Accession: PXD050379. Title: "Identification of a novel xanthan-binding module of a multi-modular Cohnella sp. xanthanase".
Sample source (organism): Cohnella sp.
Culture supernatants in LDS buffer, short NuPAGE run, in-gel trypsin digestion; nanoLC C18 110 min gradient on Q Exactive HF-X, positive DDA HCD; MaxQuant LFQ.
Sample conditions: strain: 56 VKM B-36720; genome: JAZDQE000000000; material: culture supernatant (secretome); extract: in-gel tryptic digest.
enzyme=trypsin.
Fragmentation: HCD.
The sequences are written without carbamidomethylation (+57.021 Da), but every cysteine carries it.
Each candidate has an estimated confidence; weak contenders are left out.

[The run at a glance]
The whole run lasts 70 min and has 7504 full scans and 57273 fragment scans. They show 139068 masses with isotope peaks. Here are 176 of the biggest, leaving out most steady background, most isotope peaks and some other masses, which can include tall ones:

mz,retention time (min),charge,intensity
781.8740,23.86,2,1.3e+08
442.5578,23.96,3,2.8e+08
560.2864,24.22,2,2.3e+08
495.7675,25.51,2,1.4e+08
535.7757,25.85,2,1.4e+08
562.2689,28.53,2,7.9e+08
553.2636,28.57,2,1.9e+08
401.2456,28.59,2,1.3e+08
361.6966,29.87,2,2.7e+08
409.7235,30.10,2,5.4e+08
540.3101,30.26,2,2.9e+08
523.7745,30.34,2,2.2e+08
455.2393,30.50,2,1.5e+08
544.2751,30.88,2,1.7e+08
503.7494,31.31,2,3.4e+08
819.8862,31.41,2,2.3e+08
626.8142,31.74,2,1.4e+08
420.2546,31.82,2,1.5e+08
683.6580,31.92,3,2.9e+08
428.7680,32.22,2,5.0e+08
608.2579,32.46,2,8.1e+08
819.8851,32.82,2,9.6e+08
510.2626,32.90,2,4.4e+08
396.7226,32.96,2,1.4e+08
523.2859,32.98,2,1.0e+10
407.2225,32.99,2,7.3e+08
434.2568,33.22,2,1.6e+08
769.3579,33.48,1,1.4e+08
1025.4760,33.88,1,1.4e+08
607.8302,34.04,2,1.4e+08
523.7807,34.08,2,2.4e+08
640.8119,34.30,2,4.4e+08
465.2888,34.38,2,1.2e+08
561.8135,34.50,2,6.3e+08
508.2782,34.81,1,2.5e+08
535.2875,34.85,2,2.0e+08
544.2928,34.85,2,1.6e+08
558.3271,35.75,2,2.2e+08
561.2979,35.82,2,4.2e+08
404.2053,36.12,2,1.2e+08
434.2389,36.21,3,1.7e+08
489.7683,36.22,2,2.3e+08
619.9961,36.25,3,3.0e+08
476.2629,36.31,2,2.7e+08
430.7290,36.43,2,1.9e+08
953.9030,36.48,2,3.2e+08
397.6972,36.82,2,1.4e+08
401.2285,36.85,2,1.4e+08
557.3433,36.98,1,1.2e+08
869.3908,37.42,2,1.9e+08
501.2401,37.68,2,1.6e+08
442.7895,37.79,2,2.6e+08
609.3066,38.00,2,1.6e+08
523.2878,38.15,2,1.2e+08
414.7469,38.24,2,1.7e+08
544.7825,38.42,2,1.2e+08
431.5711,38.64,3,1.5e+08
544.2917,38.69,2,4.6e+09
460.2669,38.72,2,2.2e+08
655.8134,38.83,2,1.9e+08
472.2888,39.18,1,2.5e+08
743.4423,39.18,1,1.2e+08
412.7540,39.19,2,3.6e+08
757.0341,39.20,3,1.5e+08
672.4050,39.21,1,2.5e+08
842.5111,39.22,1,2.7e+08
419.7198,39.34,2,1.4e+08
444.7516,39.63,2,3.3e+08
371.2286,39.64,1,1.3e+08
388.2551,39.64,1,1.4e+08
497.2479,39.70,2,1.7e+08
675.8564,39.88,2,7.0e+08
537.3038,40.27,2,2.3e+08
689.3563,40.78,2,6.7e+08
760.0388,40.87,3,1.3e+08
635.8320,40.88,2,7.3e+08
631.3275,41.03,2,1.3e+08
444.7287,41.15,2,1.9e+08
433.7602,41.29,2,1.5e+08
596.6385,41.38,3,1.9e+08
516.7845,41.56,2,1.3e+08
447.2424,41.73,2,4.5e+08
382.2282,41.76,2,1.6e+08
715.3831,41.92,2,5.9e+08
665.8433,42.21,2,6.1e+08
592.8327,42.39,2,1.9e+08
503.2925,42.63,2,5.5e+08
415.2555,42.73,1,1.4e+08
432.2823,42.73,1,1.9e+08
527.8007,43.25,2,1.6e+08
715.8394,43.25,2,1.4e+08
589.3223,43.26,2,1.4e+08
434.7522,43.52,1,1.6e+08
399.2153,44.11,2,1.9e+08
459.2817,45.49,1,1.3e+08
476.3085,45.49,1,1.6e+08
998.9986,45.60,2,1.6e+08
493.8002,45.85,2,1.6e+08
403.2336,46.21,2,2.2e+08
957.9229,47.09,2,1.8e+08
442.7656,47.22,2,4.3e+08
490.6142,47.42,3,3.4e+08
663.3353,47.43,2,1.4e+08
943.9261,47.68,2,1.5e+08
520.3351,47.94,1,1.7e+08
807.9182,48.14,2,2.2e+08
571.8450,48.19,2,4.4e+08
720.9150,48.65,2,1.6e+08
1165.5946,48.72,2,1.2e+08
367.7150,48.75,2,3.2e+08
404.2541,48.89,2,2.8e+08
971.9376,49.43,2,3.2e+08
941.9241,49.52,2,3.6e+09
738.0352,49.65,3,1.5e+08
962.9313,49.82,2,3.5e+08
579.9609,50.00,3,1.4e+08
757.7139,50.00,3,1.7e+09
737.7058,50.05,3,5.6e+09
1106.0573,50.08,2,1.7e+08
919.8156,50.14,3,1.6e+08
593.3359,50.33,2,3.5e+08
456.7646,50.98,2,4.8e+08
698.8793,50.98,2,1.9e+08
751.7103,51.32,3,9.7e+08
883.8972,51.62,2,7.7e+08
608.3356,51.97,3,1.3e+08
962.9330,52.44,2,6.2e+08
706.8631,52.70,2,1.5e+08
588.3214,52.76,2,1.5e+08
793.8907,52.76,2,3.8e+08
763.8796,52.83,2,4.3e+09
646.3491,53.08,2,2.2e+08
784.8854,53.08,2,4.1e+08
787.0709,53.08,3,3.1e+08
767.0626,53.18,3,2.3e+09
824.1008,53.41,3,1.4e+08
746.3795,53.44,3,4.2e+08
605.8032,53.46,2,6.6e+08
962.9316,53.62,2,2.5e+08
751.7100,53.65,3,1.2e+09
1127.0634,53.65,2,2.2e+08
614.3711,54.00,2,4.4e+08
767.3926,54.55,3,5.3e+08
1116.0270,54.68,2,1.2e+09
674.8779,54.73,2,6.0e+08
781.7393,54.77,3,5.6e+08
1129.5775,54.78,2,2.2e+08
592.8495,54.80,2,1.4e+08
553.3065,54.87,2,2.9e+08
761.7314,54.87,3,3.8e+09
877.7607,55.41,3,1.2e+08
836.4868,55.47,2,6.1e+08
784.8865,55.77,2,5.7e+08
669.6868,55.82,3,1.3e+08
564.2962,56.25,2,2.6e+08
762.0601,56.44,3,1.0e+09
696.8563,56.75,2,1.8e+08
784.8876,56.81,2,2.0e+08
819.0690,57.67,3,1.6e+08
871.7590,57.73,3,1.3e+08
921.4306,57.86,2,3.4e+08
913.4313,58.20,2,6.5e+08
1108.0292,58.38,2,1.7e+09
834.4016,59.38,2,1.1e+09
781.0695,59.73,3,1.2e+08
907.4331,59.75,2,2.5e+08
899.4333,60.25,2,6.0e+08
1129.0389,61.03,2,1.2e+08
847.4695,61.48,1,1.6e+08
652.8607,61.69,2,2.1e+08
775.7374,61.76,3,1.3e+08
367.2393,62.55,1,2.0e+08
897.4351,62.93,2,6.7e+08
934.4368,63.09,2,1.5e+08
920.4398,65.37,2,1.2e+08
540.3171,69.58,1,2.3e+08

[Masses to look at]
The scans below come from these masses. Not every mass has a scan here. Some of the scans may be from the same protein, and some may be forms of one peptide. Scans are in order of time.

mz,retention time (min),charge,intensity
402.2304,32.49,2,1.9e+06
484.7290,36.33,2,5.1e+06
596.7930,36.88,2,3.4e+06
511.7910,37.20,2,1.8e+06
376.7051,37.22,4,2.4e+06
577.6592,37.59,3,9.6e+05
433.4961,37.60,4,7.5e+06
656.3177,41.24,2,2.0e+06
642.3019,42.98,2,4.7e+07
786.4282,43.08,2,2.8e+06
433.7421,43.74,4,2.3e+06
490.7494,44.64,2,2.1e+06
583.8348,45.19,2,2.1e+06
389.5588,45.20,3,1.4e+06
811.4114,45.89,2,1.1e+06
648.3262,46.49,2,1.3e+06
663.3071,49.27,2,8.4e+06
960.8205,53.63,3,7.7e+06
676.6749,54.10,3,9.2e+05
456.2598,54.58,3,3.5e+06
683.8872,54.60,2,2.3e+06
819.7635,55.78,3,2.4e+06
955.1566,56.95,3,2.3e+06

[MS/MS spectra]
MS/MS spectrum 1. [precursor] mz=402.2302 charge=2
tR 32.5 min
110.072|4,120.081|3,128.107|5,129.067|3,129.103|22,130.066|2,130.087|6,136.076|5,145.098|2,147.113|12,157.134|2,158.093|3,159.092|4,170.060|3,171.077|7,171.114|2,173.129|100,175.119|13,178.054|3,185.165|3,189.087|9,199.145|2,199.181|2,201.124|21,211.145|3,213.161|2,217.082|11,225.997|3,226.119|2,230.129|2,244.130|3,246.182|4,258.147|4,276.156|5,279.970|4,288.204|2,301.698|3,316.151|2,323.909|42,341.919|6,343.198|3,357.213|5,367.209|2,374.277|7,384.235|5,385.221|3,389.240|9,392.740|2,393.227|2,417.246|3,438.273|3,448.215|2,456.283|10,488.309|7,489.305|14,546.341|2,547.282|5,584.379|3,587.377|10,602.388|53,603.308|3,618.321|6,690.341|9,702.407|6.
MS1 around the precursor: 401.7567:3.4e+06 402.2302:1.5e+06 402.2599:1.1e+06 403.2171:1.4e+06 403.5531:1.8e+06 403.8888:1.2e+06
Proposed sequence: ISDVLEK (favoured, 65%)
Source protein: Diguanylate cyclase (GGDEF)-like protein (DFP98_11329, A0A3D9JQ99, Cohnella phaseoli), if the peptide is right
Fragment assignments:
173.13 a2+
129.10 y1-H2O+
201.12 b2+
147.11 y1+
389.24 y3+
488.31 y4+
130.09 y1-NH3+
276.16 y2+
258.15 y2-H2O+
393.23 parent-H2O++
316.15 b3+

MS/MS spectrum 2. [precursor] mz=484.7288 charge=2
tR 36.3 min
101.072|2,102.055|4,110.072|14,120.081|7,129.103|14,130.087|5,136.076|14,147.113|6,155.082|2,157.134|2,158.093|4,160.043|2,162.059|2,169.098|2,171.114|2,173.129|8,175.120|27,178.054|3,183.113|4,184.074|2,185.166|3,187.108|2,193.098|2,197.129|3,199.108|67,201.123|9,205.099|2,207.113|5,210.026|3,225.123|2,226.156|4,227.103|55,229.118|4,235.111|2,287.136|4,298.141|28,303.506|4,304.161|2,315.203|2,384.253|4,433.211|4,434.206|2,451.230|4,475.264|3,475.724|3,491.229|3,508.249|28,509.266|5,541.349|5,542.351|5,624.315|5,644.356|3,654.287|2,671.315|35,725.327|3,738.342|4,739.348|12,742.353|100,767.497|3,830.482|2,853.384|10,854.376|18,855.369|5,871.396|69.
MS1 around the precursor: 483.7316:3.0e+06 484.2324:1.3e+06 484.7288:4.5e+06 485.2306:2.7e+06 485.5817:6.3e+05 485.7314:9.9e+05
Proposed sequence: PEAYGFER (secure, 99%)
Source protein: Phage tail tube protein (KB449_26450, A0ABT6TNU8, Cohnella hashimotonis)
Fragment assignments:
742.35 y6+
871.40 y7+
199.11 a2+
227.10 b2+
671.32 y5+
298.14 b3+
508.25 y4+
175.12 y1+
854.38 y7-NH3+
136.08 imm Y
853.38 y7-H2O+
120.08 imm F
158.09 y1-NH3+
451.23 y3+
287.14 y2-NH3+
102.06 imm E
475.72 parent-H2O++
725.33 y6-NH3+
491.23 y4-NH3+
304.16 y2+
434.21 y3-NH3+
205.10 int(GF)
654.29 y5-NH3+

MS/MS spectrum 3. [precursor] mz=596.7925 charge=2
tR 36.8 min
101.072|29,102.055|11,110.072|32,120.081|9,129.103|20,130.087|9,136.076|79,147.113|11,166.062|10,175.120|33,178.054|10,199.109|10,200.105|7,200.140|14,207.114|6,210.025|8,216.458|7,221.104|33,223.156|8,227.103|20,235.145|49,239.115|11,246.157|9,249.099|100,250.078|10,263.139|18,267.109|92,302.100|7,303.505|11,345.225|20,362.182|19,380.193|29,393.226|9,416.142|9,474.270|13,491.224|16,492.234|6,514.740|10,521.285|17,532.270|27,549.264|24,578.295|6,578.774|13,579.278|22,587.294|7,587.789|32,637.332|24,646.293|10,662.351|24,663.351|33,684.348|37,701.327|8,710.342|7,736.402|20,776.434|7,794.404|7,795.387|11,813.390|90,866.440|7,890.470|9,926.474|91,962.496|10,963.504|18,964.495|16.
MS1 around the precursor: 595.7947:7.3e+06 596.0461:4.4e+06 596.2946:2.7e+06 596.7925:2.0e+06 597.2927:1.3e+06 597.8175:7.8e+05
Proposed sequence: EHIEYQFAR (secure, 99%)
Source protein: NAD(P)/FAD-dependent oxidoreductase (KB449_04890, A0ABT6TBR7, Cohnella hashimotonis)
Fragment assignments:
249.10 b2-H2O+
267.11 b2+
926.47 y7+
813.39 y6+
136.08 imm Y
684.35 y5+
175.12 y1+
587.79 parent-H2O++
110.07 imm H
380.19 b3+
101.07 imm Q
532.27 y8++
362.18 b3-H2O+
521.29 y4+
491.22 b4-H2O+
102.06 a1+
795.39 y6-H2O+
239.12 a2+
393.23 y3+
246.16 y2+
120.08 imm F

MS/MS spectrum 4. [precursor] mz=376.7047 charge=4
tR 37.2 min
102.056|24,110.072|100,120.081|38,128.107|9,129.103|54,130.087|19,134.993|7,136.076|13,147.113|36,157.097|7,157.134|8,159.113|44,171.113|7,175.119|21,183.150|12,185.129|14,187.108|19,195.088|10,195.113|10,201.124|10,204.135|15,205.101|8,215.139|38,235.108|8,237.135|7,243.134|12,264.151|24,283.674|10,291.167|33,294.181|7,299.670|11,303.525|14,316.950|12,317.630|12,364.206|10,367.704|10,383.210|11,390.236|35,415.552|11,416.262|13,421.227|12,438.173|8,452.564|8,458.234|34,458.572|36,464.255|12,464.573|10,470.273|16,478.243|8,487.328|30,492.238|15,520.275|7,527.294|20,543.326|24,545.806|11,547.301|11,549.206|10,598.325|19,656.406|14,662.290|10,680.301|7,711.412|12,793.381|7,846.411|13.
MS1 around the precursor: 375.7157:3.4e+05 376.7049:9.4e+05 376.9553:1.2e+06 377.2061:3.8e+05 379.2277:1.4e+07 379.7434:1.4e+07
Proposed sequence: LENGHEILAHVSGK (secure, 99%)
Source protein: Translation initiation factor IF-1 (infA, A0ABT6T9C3, Cohnella hashimotonis)
Fragment assignments:
110.07 imm H
129.10 y1-H2O+
215.14 a2+
147.11 y1+
390.24 y4+
291.17 y3+
102.06 imm E
264.15 y5++
527.29 y5+
187.11 y2-NH3+
130.09 y1-NH3+
204.14 y2+
185.13 int(LA)
711.41 y7+
243.13 b2+
421.23 y12+++
299.67 y6++
383.21 y11+++
545.81 y10++
364.21 y10+++
662.29 b6-H2O+
195.09 int(GH)
157.13 int(LA-CO)
438.17 int(ENGH)
793.38 b7+
237.14 int(HV)
680.30 b6+

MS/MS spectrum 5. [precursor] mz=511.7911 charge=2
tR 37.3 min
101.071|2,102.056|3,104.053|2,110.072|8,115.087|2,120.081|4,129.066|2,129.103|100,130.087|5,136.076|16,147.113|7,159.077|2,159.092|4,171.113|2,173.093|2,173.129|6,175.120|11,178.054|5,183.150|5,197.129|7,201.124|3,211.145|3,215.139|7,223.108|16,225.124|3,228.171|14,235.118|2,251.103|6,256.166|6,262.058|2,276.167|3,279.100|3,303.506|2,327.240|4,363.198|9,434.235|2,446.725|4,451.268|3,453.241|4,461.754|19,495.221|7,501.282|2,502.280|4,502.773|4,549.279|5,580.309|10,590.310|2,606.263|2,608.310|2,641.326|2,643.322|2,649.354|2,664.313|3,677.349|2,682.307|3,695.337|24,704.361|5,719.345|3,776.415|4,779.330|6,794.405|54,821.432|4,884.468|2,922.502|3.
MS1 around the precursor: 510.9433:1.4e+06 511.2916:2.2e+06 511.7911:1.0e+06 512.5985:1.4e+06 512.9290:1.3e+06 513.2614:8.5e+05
Proposed sequence: VKVDEYLR as its M+1 isotope (secure, 99%)
Source protein: NAD(P)/FAD-dependent oxidoreductase (KB449_04890, A0ABT6TBR7, Cohnella hashimotonis)
Fragment assignments:
794.41 y6+
695.34 y5+
461.75 y7++
136.08 imm Y
228.17 b2+
175.12 y1+
580.31 y4+
453.24 y7-NH3++
502.28 parent-H2O++
327.24 b3+
502.77 parent-NH3++
451.27 y3+
102.06 imm E
922.50 y7+
211.15 b2-NH3+

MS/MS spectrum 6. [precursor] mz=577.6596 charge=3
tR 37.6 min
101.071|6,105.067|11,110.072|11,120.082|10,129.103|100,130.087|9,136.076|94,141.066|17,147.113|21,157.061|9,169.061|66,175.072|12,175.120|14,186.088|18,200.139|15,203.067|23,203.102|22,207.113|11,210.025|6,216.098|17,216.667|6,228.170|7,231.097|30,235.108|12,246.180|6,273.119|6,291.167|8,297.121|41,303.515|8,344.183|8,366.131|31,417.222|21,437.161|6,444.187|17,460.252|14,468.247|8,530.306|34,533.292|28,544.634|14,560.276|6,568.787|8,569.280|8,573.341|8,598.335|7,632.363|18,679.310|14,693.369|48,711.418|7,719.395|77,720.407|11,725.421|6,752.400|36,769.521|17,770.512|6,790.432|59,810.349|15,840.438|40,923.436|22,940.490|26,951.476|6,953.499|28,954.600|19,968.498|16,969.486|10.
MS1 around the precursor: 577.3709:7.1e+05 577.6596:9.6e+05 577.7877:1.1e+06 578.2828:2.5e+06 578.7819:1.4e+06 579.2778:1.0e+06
Relative to scan 4, this peptide measures about 227.17 Da heavier. Shared peaks include that scan's y1+, y3+ and y7+.
Proposed sequence: VKLENGHEILAHVSGK (probable, 90%)
Source protein: Translation initiation factor IF-1 (infA, A0ABT6T9C3, Cohnella hashimotonis)
Fragment assignments:
129.10 y1-H2O+
752.40 y14++
147.11 y1+
544.63 y15+++
110.07 imm H
130.09 y1-NH3+
291.17 y3+
598.34 y6+
711.42 y7+
228.17 b2+
Likely co-fragmented peptide: TELMMNTGEK/2 at m/z 577.27, with b2+ 231.10, b3+ 344.18, y6+ 679.31, y7+ 810.35, y8+ 923.44

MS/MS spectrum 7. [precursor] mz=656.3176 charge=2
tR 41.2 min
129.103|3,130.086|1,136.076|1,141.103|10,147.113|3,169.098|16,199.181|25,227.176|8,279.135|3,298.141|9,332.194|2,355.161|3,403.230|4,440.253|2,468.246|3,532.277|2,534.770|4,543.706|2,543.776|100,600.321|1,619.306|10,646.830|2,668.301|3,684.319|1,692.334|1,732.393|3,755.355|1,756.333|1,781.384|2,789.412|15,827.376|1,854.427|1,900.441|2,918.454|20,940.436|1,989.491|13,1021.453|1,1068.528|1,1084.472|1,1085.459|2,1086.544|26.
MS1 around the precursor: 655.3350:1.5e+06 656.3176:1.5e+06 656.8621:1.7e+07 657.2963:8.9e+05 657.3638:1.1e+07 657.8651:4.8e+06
Proposed sequence: LIEEAGFETM(ox)R (probable, 90%)
Source protein: NAD(P)/FAD-dependent oxidoreductase (KB449_04890, A0ABT6TBR7, Cohnella hashimotonis)
Fragment assignments:
199.18 a2+
227.18 b2+
1085.46 y9+
756.33 y6+
1021.45 y9-CH4SO+
827.38 y7+
692.33 y6-CH4SO+

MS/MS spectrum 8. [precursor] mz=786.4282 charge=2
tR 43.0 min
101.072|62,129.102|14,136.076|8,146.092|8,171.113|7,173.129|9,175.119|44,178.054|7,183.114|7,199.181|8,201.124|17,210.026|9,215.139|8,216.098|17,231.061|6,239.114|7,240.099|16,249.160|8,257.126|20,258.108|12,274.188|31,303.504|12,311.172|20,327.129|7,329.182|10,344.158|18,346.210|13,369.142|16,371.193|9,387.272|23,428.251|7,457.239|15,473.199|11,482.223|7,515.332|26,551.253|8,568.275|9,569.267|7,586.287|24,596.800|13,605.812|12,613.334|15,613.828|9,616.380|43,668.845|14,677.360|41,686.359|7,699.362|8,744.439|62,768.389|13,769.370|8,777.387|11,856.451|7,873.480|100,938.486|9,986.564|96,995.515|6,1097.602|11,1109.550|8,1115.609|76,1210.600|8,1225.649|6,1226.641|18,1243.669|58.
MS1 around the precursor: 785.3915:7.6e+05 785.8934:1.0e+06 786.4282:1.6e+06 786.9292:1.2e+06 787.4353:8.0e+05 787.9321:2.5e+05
Proposed sequence: AKEQELEAALQ(deam)RGK (favoured, 70%)
Fragment assignments:
873.48 y8+
986.56 y9+
1115.61 y10+
101.07 imm Q
744.44 y7+
1243.67 y11+
586.29 b5+
311.17 b3-H2O+
1226.64 y11-NH3+
240.10 int(EQ-H2O)
457.24 b4+
613.33 y11-H2O++
129.10 y1-H2O+
258.11 int(EQ)
1097.60 y10-H2O+
329.18 b3+
371.19 int(QEL)
568.28 b5-H2O+
613.83 y11-NH3++
699.36 b6+
856.45 y8-NH3+
183.11 b2-NH3+
1225.65 y11-H2O+

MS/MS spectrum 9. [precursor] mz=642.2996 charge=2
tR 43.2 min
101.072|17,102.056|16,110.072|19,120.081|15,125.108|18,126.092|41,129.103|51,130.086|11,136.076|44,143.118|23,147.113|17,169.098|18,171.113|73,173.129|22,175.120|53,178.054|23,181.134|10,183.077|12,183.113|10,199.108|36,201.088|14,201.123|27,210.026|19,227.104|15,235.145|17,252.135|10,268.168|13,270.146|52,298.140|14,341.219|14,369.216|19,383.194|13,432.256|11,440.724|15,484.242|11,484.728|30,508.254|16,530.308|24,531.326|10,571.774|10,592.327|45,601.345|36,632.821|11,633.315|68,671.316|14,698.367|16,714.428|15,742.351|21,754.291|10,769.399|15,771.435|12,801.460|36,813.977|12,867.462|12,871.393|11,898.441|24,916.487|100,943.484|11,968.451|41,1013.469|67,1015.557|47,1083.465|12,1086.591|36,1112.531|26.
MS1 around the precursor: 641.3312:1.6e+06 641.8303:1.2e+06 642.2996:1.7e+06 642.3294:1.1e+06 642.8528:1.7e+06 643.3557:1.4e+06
Relative to scan 2, this peptide measures about 315.14 Da heavier. Shared peaks include scan 2's y1+, y4+, y5+, y6+ and y7+.
Proposed sequence: LSDPEAYGFER (secure, 99%)
Source protein: Phage tail tube protein (KB449_26450, A0ABT6TNU8, Cohnella hashimotonis)
Fragment assignments:
175.12 y1+
136.08 imm Y
968.45 y8+
484.73 y8++
201.12 b2+
173.13 a2+
742.35 y6+
102.06 imm E
508.25 y4+
120.08 imm F
671.32 y5+
298.14 b3-H2O+
1083.47 y9+
871.39 y7+
183.11 b2-H2O+

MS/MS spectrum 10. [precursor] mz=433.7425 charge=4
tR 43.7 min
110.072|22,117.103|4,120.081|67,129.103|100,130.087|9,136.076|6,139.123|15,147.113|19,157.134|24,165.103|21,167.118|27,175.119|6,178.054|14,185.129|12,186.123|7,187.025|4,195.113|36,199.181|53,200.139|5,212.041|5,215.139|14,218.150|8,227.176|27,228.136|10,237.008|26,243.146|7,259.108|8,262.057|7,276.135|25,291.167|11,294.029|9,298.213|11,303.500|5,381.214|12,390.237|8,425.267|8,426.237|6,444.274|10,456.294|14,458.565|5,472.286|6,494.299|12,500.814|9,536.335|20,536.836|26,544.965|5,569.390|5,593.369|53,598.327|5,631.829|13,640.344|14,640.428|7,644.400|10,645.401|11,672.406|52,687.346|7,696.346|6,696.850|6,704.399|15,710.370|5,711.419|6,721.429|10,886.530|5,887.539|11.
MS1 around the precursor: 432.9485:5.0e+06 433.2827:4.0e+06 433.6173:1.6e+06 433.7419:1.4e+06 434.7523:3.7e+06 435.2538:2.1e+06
Against scan 6, the neutral mass is about 0.98 Da heavier. Shared peaks include scan 6's y1+, y3+, y6+ and y7+. Shifted by that mass, divided by the ion's charge: scan 6's y15+++ to 544.97.
Proposed sequence: VKLEN(deam)GHEILAHVSGK (probable, 85%)
Source protein: Translation initiation factor IF-1 (infA, A0ABT6T9C3, Cohnella hashimotonis)
Fragment assignments:
129.10 y1-H2O+
110.07 imm H
147.11 y1+
631.83 y12++
291.17 y3+
130.09 y1-NH3+
390.24 y4+
186.12 y2-H2O+
687.35 y13-H2O++
696.85 y13++ iso1
711.42 y7+
696.35 y13++
598.33 y6+
544.97 y15+++

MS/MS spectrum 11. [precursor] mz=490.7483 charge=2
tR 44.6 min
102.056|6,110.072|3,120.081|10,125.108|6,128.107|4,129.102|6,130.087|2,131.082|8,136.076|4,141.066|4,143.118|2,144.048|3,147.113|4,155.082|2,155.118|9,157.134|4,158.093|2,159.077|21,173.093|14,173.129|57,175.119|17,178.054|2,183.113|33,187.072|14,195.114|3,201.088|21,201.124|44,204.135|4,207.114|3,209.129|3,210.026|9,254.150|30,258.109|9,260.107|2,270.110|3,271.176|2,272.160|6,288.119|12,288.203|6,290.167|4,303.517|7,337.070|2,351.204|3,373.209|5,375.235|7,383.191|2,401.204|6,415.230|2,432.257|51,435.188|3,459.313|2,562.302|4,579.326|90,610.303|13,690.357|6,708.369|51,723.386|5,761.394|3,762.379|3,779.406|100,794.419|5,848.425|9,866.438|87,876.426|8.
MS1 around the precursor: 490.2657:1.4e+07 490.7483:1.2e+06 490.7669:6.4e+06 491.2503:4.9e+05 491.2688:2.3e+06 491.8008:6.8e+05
Proposed sequence: GEAIGMAFGK (probable, 90%)
Source protein: NAD(P)/FAD-dependent oxidoreductase (KB449_04890, A0ABT6TBR7, Cohnella hashimotonis)
Fragment assignments:
159.08 a2+
187.07 b2+
610.30 y6+
120.08 imm F
258.11 b3+
129.10 y1-H2O+
102.06 imm E
794.42 y8+
723.39 y7+
147.11 y1+
204.14 y2+
351.20 y3+
130.09 y1-NH3+

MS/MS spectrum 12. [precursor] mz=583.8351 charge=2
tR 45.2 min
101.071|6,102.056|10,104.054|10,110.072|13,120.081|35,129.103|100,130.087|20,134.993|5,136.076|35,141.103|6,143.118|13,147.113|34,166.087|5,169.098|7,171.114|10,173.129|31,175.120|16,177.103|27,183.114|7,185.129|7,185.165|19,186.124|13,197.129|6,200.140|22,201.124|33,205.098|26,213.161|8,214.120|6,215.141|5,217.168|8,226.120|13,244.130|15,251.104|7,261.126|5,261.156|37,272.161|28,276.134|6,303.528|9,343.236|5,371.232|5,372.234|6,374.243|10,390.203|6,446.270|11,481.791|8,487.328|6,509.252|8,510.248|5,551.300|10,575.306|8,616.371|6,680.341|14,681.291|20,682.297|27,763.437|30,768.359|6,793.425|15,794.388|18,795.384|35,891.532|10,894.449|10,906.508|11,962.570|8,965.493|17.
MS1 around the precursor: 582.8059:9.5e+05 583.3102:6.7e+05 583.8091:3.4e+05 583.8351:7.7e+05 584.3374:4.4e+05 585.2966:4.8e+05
Proposed sequence: GFAKFQ(deam)IINK (secure, 99%)
Source protein: Phage tail tube protein (KB449_26450, A0ABT6TNU8, Cohnella hashimotonis)
Fragment assignments:
129.10 y1-H2O+
261.16 y2+
120.08 imm F
147.11 y1+
763.44 y6+
177.10 a2+
205.10 b2+
130.09 y1-NH3+
793.43 b7+
244.13 y2-NH3+
680.34 b6+
906.51 b8+
446.27 y7++
891.53 y7+
551.30 b5+
374.24 y3+
481.79 y8++
962.57 y8+
390.20 int(FQ(deam)I)
487.33 y4+
276.13 b3+
616.37 y5+

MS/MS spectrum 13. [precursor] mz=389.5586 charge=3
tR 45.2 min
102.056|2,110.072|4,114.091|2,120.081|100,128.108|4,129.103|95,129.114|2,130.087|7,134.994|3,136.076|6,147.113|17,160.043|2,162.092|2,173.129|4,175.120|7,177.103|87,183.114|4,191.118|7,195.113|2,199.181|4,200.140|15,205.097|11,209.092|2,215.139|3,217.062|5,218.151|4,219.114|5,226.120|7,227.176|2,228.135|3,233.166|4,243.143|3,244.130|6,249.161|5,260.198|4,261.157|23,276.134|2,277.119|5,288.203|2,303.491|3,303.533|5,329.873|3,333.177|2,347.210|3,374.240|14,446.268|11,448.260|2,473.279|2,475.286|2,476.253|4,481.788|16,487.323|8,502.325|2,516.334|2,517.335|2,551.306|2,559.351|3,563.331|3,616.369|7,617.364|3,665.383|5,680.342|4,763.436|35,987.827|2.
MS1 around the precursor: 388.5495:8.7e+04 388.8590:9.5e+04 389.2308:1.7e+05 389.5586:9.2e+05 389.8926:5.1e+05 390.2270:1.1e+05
Same neutral mass as scan 12, in a different charge state and at about the same time. Shared peaks include scan 12's y1+, y2+, y3+, y4+, y5+, y6+, y7++ and y8++.
Proposed sequence: GFAKFQ(deam)IINK (secure, 99%)
Source protein: Phage tail tube protein (KB449_26450, A0ABT6TNU8, Cohnella hashimotonis)
Fragment assignments:
120.08 imm F
129.10 y1-H2O+
177.10 a2+
763.44 y6+
261.16 y2+
147.11 y1+
481.79 y8++
200.14 int(AK)
374.24 y3+
205.10 b2+
446.27 y7++
487.32 y4+
130.09 y1-NH3+
191.12 int(FA-CO)
616.37 y5+
244.13 y2-NH3+
277.12 int(FQ(deam))
219.11 int(FA)
680.34 b6+
476.25 int(AKFQ(deam))
199.18 int(II-CO)
347.21 int(FAK)
228.14 int(IN)
227.18 int(II)
276.13 b3+
473.28 y8-NH3++

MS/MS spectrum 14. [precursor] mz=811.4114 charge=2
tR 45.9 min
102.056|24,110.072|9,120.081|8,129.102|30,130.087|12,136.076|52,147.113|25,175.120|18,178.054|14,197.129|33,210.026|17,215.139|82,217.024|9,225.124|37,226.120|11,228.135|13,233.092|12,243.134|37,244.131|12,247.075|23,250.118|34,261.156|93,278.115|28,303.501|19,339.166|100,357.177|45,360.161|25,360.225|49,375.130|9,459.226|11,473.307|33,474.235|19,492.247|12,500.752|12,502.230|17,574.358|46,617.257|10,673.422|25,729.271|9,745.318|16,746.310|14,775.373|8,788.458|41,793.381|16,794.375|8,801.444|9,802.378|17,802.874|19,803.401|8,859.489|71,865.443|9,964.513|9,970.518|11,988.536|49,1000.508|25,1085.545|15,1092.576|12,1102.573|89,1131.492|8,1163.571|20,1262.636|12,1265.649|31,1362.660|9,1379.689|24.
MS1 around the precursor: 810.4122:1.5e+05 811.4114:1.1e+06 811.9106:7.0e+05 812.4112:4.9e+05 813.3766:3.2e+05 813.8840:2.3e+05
Proposed sequence: ELNYNEADVTLVNK (secure, 99%)
Source protein: NAD(P)/FAD-dependent oxidoreductase (KB449_04890, A0ABT6TBR7, Cohnella hashimotonis)
Fragment assignments:
339.17 b3-H2O+
261.16 y2+
1102.57 y10+
215.14 a2+
859.49 y8+
136.08 imm Y
360.23 y3+
988.54 y9+
574.36 y5+
357.18 b3+
788.46 y7+
225.12 b2-H2O+
243.13 b2+
250.12 int(NY-CO)
473.31 y4+
1265.65 y11+
129.10 y1-H2O+
278.12 int(NY)
673.42 y6+
147.11 y1+
1379.69 y12+
102.06 a1+
502.23 b4-H2O+
745.32 b6-H2O+
1085.55 y10-NH3+
746.31 b6-NH3+
228.14 int(LN)
244.13 y2-NH3+
130.09 y1-NH3+
970.52 y9-H2O+
617.26 b5-NH3+
1362.66 y12-NH3+
1131.49 b10-H2O+

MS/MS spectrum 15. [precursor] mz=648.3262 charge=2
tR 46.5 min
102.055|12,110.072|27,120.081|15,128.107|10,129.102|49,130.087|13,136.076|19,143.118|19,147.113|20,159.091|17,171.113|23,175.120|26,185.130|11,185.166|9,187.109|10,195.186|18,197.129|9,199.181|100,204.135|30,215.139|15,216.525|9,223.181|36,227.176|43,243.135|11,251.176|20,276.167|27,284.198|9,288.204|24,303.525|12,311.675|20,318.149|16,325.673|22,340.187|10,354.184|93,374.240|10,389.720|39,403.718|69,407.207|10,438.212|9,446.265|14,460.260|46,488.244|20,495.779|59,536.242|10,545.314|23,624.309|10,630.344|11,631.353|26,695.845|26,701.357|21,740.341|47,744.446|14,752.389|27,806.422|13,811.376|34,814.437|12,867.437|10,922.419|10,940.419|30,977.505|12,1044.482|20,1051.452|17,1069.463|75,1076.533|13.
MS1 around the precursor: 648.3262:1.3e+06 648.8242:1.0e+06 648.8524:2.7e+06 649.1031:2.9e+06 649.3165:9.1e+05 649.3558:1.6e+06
Relative to scan 7, this peptide measures about 15.98 Da lighter. Shared peaks include scan 7's b2+. Moved by the same mass: scan 7's y6+ to 740.34, y7+ to 811.38, y9+ to 1069.46.
Proposed sequence: LIEEAGFETMR (probable, 90%)
Source protein: NAD(P)/FAD-dependent oxidoreductase (KB449_04890, A0ABT6TBR7, Cohnella hashimotonis)
Fragment assignments:
199.18 a2+
1069.46 y9+
740.34 y6+
227.18 b2+
811.38 y7+
940.42 y8+
175.12 y1+
1051.45 y9-H2O+
120.08 imm F
102.06 imm E
407.21 y3+
922.42 y8-H2O+

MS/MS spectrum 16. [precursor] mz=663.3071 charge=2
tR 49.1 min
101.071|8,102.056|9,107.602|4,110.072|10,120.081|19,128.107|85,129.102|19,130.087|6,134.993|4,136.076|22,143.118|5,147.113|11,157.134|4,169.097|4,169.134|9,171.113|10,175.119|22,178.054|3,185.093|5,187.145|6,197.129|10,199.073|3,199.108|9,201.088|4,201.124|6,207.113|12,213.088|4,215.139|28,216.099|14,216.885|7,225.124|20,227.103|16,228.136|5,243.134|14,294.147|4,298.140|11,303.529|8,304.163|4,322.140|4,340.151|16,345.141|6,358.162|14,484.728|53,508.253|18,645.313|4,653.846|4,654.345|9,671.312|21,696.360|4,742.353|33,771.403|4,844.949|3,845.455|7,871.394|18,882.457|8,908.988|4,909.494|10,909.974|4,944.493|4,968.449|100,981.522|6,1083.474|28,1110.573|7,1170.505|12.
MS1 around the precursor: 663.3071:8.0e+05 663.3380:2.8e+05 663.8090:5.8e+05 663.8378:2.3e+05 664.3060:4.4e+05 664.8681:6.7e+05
Relative to scan 9, the neutral mass is about 42.01 Da heavier. Shared peaks include scan 9's y1+, y4+, y5+, y6+, y7+, y8+, y8++ and y9+. Shifted by that mass: scan 9's b2+ to 243.13.
Proposed sequence: (ac)-LSDPEAYGFER (probable, 85%)
Source protein: Phage tail tube protein (KB449_26450, A0ABT6TNU8, Cohnella hashimotonis)
Fragment assignments:
968.45 y8+
128.11 a1+
484.73 y8++
742.35 y6+
215.14 a2+
1083.47 y9+
175.12 y1+
136.08 imm Y
671.31 y5+
225.12 b2-H2O+
120.08 imm F
508.25 y4+
871.39 y7+
227.10 int(PE)
340.15 b3-H2O+
358.16 b3+
243.13 b2+
1170.51 y10+
298.14 int(PEA)
102.06 imm E
199.11 int(PE-CO)
185.09 int(DP-CO)
304.16 y2+
201.09 int(EA)
213.09 int(DP)

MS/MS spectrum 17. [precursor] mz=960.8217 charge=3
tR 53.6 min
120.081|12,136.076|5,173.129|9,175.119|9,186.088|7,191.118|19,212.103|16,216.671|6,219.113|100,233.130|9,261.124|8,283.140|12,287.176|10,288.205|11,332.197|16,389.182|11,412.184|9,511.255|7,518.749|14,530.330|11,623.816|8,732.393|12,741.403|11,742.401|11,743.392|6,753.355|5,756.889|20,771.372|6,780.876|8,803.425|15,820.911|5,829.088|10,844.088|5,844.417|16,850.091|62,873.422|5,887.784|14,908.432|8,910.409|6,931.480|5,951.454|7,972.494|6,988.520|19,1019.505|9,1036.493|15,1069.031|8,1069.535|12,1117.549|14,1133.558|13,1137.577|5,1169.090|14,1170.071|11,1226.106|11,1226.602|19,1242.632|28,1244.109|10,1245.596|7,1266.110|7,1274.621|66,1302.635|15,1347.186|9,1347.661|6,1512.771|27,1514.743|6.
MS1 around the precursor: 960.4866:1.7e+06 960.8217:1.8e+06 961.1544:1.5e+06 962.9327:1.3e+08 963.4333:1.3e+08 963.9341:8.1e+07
Proposed sequence: FALPNAEVM(ox)IHQPLGGAEGQASDIEIR as its M+1 isotope (probable, 90%) / FALPNAEVMIH(ox)QPLGGAEGQASDIEIR as its M+1 isotope (outside chance, 5%)
Source protein: ATP-dependent Clp protease proteolytic subunit (clpP, A0ABT6TR71, Cohnella hashimotonis)
Fragment assignments, taking the likeliest candidate:
219.11 b2+
1274.62 y24++
850.09 y24+++
1242.63 y24-CH4SO++
1512.77 y15+
756.89 y15++
191.12 a2+
1226.60 y23++ iso1
988.52 y9+
212.10 int(PN)
332.20 b3+
1302.64 y13+
803.43 y7+
1169.09 y22++
1117.55 y10+
887.78 y25+++
1133.56 y21++
120.08 imm F
1069.54 y20++ iso1
283.14 int(PNA)
732.39 y6+
288.21 y2+
1226.11 y23++
530.33 y4+
233.13 int(M(ox)I-CO)
1019.51 y19++
412.18 int(PNAE)
175.12 y1+
1069.03 y20++
261.12 int(M(ox)I)
511.26 int(PNAEV)
1245.60 y12+
186.09 int(NA)
1266.11 y24-NH3++
931.48 y8+
820.91 y16++
873.42 b17-NH3++

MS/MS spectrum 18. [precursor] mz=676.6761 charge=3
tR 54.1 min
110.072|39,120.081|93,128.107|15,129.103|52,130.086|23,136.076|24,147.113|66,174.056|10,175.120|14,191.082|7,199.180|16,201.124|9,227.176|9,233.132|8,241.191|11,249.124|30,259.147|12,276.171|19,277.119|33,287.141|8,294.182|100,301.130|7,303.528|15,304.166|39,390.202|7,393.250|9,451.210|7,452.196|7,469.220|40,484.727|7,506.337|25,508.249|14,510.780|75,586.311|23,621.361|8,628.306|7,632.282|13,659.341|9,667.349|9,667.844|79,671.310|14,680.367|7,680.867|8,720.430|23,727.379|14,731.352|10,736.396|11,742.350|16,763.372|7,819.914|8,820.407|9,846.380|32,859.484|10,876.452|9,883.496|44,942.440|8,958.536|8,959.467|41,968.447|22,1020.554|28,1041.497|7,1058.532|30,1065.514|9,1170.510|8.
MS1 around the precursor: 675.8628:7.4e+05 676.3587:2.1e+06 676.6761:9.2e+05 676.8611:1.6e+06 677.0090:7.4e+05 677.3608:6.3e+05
Against scan 9, this peptide measures about 744.42 Da heavier. The peaks in common include scan 9's y1+, y4+, y5+, y6+, y8+ and y8++.
Proposed sequence: FQ(deam)IINKLSDPEAYGFER (probable, 90%)
Source protein: Phage tail tube protein (KB449_26450, A0ABT6TNU8, Cohnella hashimotonis)
Fragment assignments:
120.08 imm F
304.17 y2+
277.12 b2+
249.12 a2+
136.08 imm Y
968.45 y8+
742.35 y6+
671.31 y5+
175.12 y1+
508.25 y4+
876.45 y15++
819.91 y14++
1170.51 y10+
484.73 y8++
390.20 b3+
763.37 y13++

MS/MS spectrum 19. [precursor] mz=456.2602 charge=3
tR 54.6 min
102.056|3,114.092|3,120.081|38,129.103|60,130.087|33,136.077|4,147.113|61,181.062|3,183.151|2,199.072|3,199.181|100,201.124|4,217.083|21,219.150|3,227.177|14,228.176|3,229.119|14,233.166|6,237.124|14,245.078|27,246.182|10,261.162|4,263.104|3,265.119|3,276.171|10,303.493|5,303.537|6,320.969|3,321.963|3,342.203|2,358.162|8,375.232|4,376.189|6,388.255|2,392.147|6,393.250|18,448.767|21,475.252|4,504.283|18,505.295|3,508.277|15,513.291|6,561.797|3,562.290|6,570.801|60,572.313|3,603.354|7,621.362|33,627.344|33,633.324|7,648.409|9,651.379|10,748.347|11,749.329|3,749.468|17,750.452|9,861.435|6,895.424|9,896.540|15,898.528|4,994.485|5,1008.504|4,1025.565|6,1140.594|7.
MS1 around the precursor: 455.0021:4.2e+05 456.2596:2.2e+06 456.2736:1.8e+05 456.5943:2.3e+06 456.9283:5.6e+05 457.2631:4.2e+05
Proposed sequence: LIDEFKIDFVK (secure, 99%)
Source protein: NAD(P)/FAD-dependent oxidoreductase (KB449_04890, A0ABT6TBR7, Cohnella hashimotonis)
Fragment assignments:
199.18 a2+
147.11 y1+
570.80 y9++
129.10 y1-H2O+
120.08 imm F
130.09 y1-NH3+
627.34 y10++
621.36 y5+
245.08 int(DE)
217.08 int(DE-CO)
448.77 y7++
504.28 y8-H2O++
393.25 y3+
508.28 y4+
227.18 b2+
229.12 int(ID)
276.17 int(FK)
246.18 y2+
358.16 int(IDE)
1140.59 y9+
603.35 y5-H2O+
513.29 y8++
376.19 int(IDF)
1025.57 y8+
562.29 y9-NH3++
392.15 int(DEF)
201.12 int(ID-CO)
375.23 y6++
102.06 imm E
561.80 y9-H2O++
263.10 int(DF)
342.20 b3+

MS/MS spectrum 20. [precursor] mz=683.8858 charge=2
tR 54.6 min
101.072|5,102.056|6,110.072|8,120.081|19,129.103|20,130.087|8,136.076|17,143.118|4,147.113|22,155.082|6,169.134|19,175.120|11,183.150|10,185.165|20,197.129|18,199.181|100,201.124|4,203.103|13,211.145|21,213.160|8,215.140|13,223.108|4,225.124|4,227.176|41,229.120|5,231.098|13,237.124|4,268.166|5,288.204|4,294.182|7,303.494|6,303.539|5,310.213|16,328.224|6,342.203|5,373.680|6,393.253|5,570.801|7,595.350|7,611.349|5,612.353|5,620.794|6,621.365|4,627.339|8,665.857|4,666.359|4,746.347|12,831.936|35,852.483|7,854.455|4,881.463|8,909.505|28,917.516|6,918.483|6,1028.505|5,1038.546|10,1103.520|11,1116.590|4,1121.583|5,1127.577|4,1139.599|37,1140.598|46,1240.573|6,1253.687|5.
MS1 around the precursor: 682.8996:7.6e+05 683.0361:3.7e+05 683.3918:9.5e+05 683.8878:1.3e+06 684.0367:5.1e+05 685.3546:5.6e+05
The same neutral mass as scan 19, at another charge and at about the same time. Shared peaks include scan 19's b2+, b3+, y1+, y3+, y5+, y9+, y9++ and y10++.
Proposed sequence: LIDEFKIDFVK (probable, 95%)
Source protein: NAD(P)/FAD-dependent oxidoreductase (KB449_04890, A0ABT6TBR7, Cohnella hashimotonis)
Fragment assignments:
199.18 a2+
1140.60 y9+
227.18 b2+
147.11 y1+
129.10 y1-H2O+
120.08 imm F
130.09 y1-NH3+
627.34 y10++
570.80 y9++
102.06 imm E
1121.58 b9+
393.25 y3+
342.20 b3+
1253.69 y10+
621.37 y5+
Likely co-fragmented peptide: IITEGGSISTLFK/2 at m/z 683.38, with y2+ 294.18, b3+ 328.22, y5+ 595.35, y8+ 852.48, y9+ 909.51, y10+ 1038.55, y11+ 1139.60

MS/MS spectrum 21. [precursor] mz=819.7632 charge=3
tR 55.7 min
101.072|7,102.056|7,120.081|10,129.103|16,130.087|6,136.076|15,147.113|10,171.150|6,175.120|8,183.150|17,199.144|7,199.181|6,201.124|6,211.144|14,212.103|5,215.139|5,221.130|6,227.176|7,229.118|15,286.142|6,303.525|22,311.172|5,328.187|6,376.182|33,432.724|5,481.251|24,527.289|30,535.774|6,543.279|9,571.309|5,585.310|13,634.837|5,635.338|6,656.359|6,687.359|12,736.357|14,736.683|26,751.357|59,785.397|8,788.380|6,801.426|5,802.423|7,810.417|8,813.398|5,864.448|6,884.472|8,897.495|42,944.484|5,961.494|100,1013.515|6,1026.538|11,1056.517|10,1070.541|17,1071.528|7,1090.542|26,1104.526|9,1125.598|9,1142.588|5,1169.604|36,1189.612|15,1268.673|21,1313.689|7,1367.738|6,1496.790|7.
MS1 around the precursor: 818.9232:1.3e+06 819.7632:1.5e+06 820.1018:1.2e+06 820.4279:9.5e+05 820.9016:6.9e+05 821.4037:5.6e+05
Proposed sequence: AKEDVIEVEGVVVEPLPNAM(ox)FR (secure, 99%)
Source protein: Translation initiation factor IF-1 (infA, A0ABT6T9C3, Cohnella hashimotonis)
Fragment assignments:
961.49 y8+
751.36 y6+
897.50 y8-CH4SO+
1169.60 b11+
376.18 y6++
1090.54 y9+
481.25 y8++
1268.67 b12+
183.15 int(PL-CO)
1070.54 b10+
229.12 int(EV)
1189.61 y10+
211.14 int(PL)
585.31 b11++
687.36 y6-CH4SO+
1026.54 y9-CH4SO+
120.08 imm F
543.28 b5+
785.40 b7+
884.47 b8+
175.12 y1+
199.14 int(VV)
1496.79 b14+
102.06 imm E
1367.74 b13+
864.45 y7+
535.77 b10++
201.12 int(EV-CO)
286.14 int(VEG)
328.19 int(DVI)
1013.52 b9+
635.34 b12++ iso1
656.36 b6+
171.15 int(VV-CO)
311.17 b3-H2O+
944.48 y8-NH3+
212.10 int(PN)
432.72 y7++
634.84 b12++

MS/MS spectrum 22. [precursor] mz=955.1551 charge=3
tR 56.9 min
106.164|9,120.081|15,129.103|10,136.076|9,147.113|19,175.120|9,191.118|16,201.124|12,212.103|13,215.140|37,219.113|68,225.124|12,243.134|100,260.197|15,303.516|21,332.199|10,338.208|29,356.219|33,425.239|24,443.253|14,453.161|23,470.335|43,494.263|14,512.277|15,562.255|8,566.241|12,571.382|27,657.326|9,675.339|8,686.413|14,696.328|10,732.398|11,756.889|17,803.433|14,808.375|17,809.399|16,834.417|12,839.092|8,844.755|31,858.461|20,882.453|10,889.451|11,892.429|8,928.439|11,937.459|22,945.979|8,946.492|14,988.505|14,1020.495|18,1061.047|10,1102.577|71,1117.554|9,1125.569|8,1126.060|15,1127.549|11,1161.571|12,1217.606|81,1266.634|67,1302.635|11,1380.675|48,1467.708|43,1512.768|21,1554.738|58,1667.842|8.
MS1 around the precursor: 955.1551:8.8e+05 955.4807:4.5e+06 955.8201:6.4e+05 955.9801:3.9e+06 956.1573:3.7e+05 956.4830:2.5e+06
Proposed sequence: FALPNAEVMIHQPLGGAEGQASDIEIR (secure, 99%)
Source protein: ATP-dependent Clp protease proteolytic subunit (clpP, A0ABT6TR71, Cohnella hashimotonis)
Fragment assignments:
219.11 b2+
1266.63 y24++
356.22 int(IEI)
844.76 y24+++
338.21 int(IEI-H2O)
1512.77 y15+
756.89 y15++
191.12 a2+
120.08 imm F
988.51 y9+
803.43 y7+
1302.64 y13+
732.40 y6+
889.45 y17++
332.20 b3+
1061.05 y20++
882.45 y25+++
1117.55 y10+
175.12 y1+
1125.57 y21++

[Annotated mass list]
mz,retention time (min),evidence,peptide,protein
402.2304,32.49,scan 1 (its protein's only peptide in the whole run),ISDVLEK (uncertain),"Diguanylate cyclase (GGDEF)-like protein (A0A3D9JQ99), if the peptide is right (rests on one peptide)"
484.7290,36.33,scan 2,PEAYGFER,Phage tail tube protein (A0ABT6TNU8)
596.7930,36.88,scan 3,EHIEYQFAR,NAD(P)/FAD-dependent oxidoreductase (A0ABT6TBR7)
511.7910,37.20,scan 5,VKVDEYLR as its M+1 isotope,NAD(P)/FAD-dependent oxidoreductase (A0ABT6TBR7)
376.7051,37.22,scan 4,LENGHEILAHVSGK,infA
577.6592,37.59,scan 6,VKLENGHEILAHVSGK,infA
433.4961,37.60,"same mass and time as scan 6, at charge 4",VKLENGHEILAHVSGK,infA
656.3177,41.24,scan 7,LIEEAGFETM(ox)R,NAD(P)/FAD-dependent oxidoreductase (A0ABT6TBR7)
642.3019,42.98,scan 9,LSDPEAYGFER,Phage tail tube protein (A0ABT6TNU8)
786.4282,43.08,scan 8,AKEQELEAALQ(deam)RGK (uncertain),-
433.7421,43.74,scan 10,VKLEN(deam)GHEILAHVSGK,infA
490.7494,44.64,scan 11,GEAIGMAFGK,NAD(P)/FAD-dependent oxidoreductase (A0ABT6TBR7)
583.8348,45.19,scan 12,GFAKFQ(deam)IINK,Phage tail tube protein (A0ABT6TNU8)
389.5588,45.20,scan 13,GFAKFQ(deam)IINK,Phage tail tube protein (A0ABT6TNU8)
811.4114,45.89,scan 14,ELNYNEADVTLVNK,NAD(P)/FAD-dependent oxidoreductase (A0ABT6TBR7)
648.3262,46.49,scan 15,LIEEAGFETMR,NAD(P)/FAD-dependent oxidoreductase (A0ABT6TBR7)
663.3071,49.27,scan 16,(ac)-LSDPEAYGFER,Phage tail tube protein (A0ABT6TNU8)
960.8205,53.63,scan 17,FALPNAEVM(ox)IHQPLGGAEGQASDIEIR as its M+1 isotope (site uncertain),clpP
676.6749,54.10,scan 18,FQ(deam)IINKLSDPEAYGFER,Phage tail tube protein (A0ABT6TNU8)
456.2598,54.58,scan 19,LIDEFKIDFVK,NAD(P)/FAD-dependent oxidoreductase (A0ABT6TBR7)
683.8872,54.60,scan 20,LIDEFKIDFVK,NAD(P)/FAD-dependent oxidoreductase (A0ABT6TBR7)
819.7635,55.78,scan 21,AKEDVIEVEGVVVEPLPNAM(ox)FR,infA
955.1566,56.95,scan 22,FALPNAEVMIHQPLGGAEGQASDIEIR,clpP

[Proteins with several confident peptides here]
- Scans 2, 9, 12, 13, 16 and 18: 4 peptides of Phage tail tube protein (KB449_26450, A0ABT6TNU8, Cohnella hashimotonis). These scans cover residues 73-93 of its 135 residues.
- Scans 3, 5, 7, 11, 14, 15, 19 and 20: 6 peptides of NAD(P)/FAD-dependent oxidoreductase (KB449_04890, A0ABT6TBR7, Cohnella hashimotonis). These scans cover residues 26-39, 69-79, 138-146, 265-275, 278-285 and 353-362 of its 397 residues.
- Scans 4, 6, 10 and 21: 3 peptides of Translation initiation factor IF-1 (infA, A0ABT6T9C3, Cohnella hashimotonis). These scans cover residues 2-39 of its 71 residues.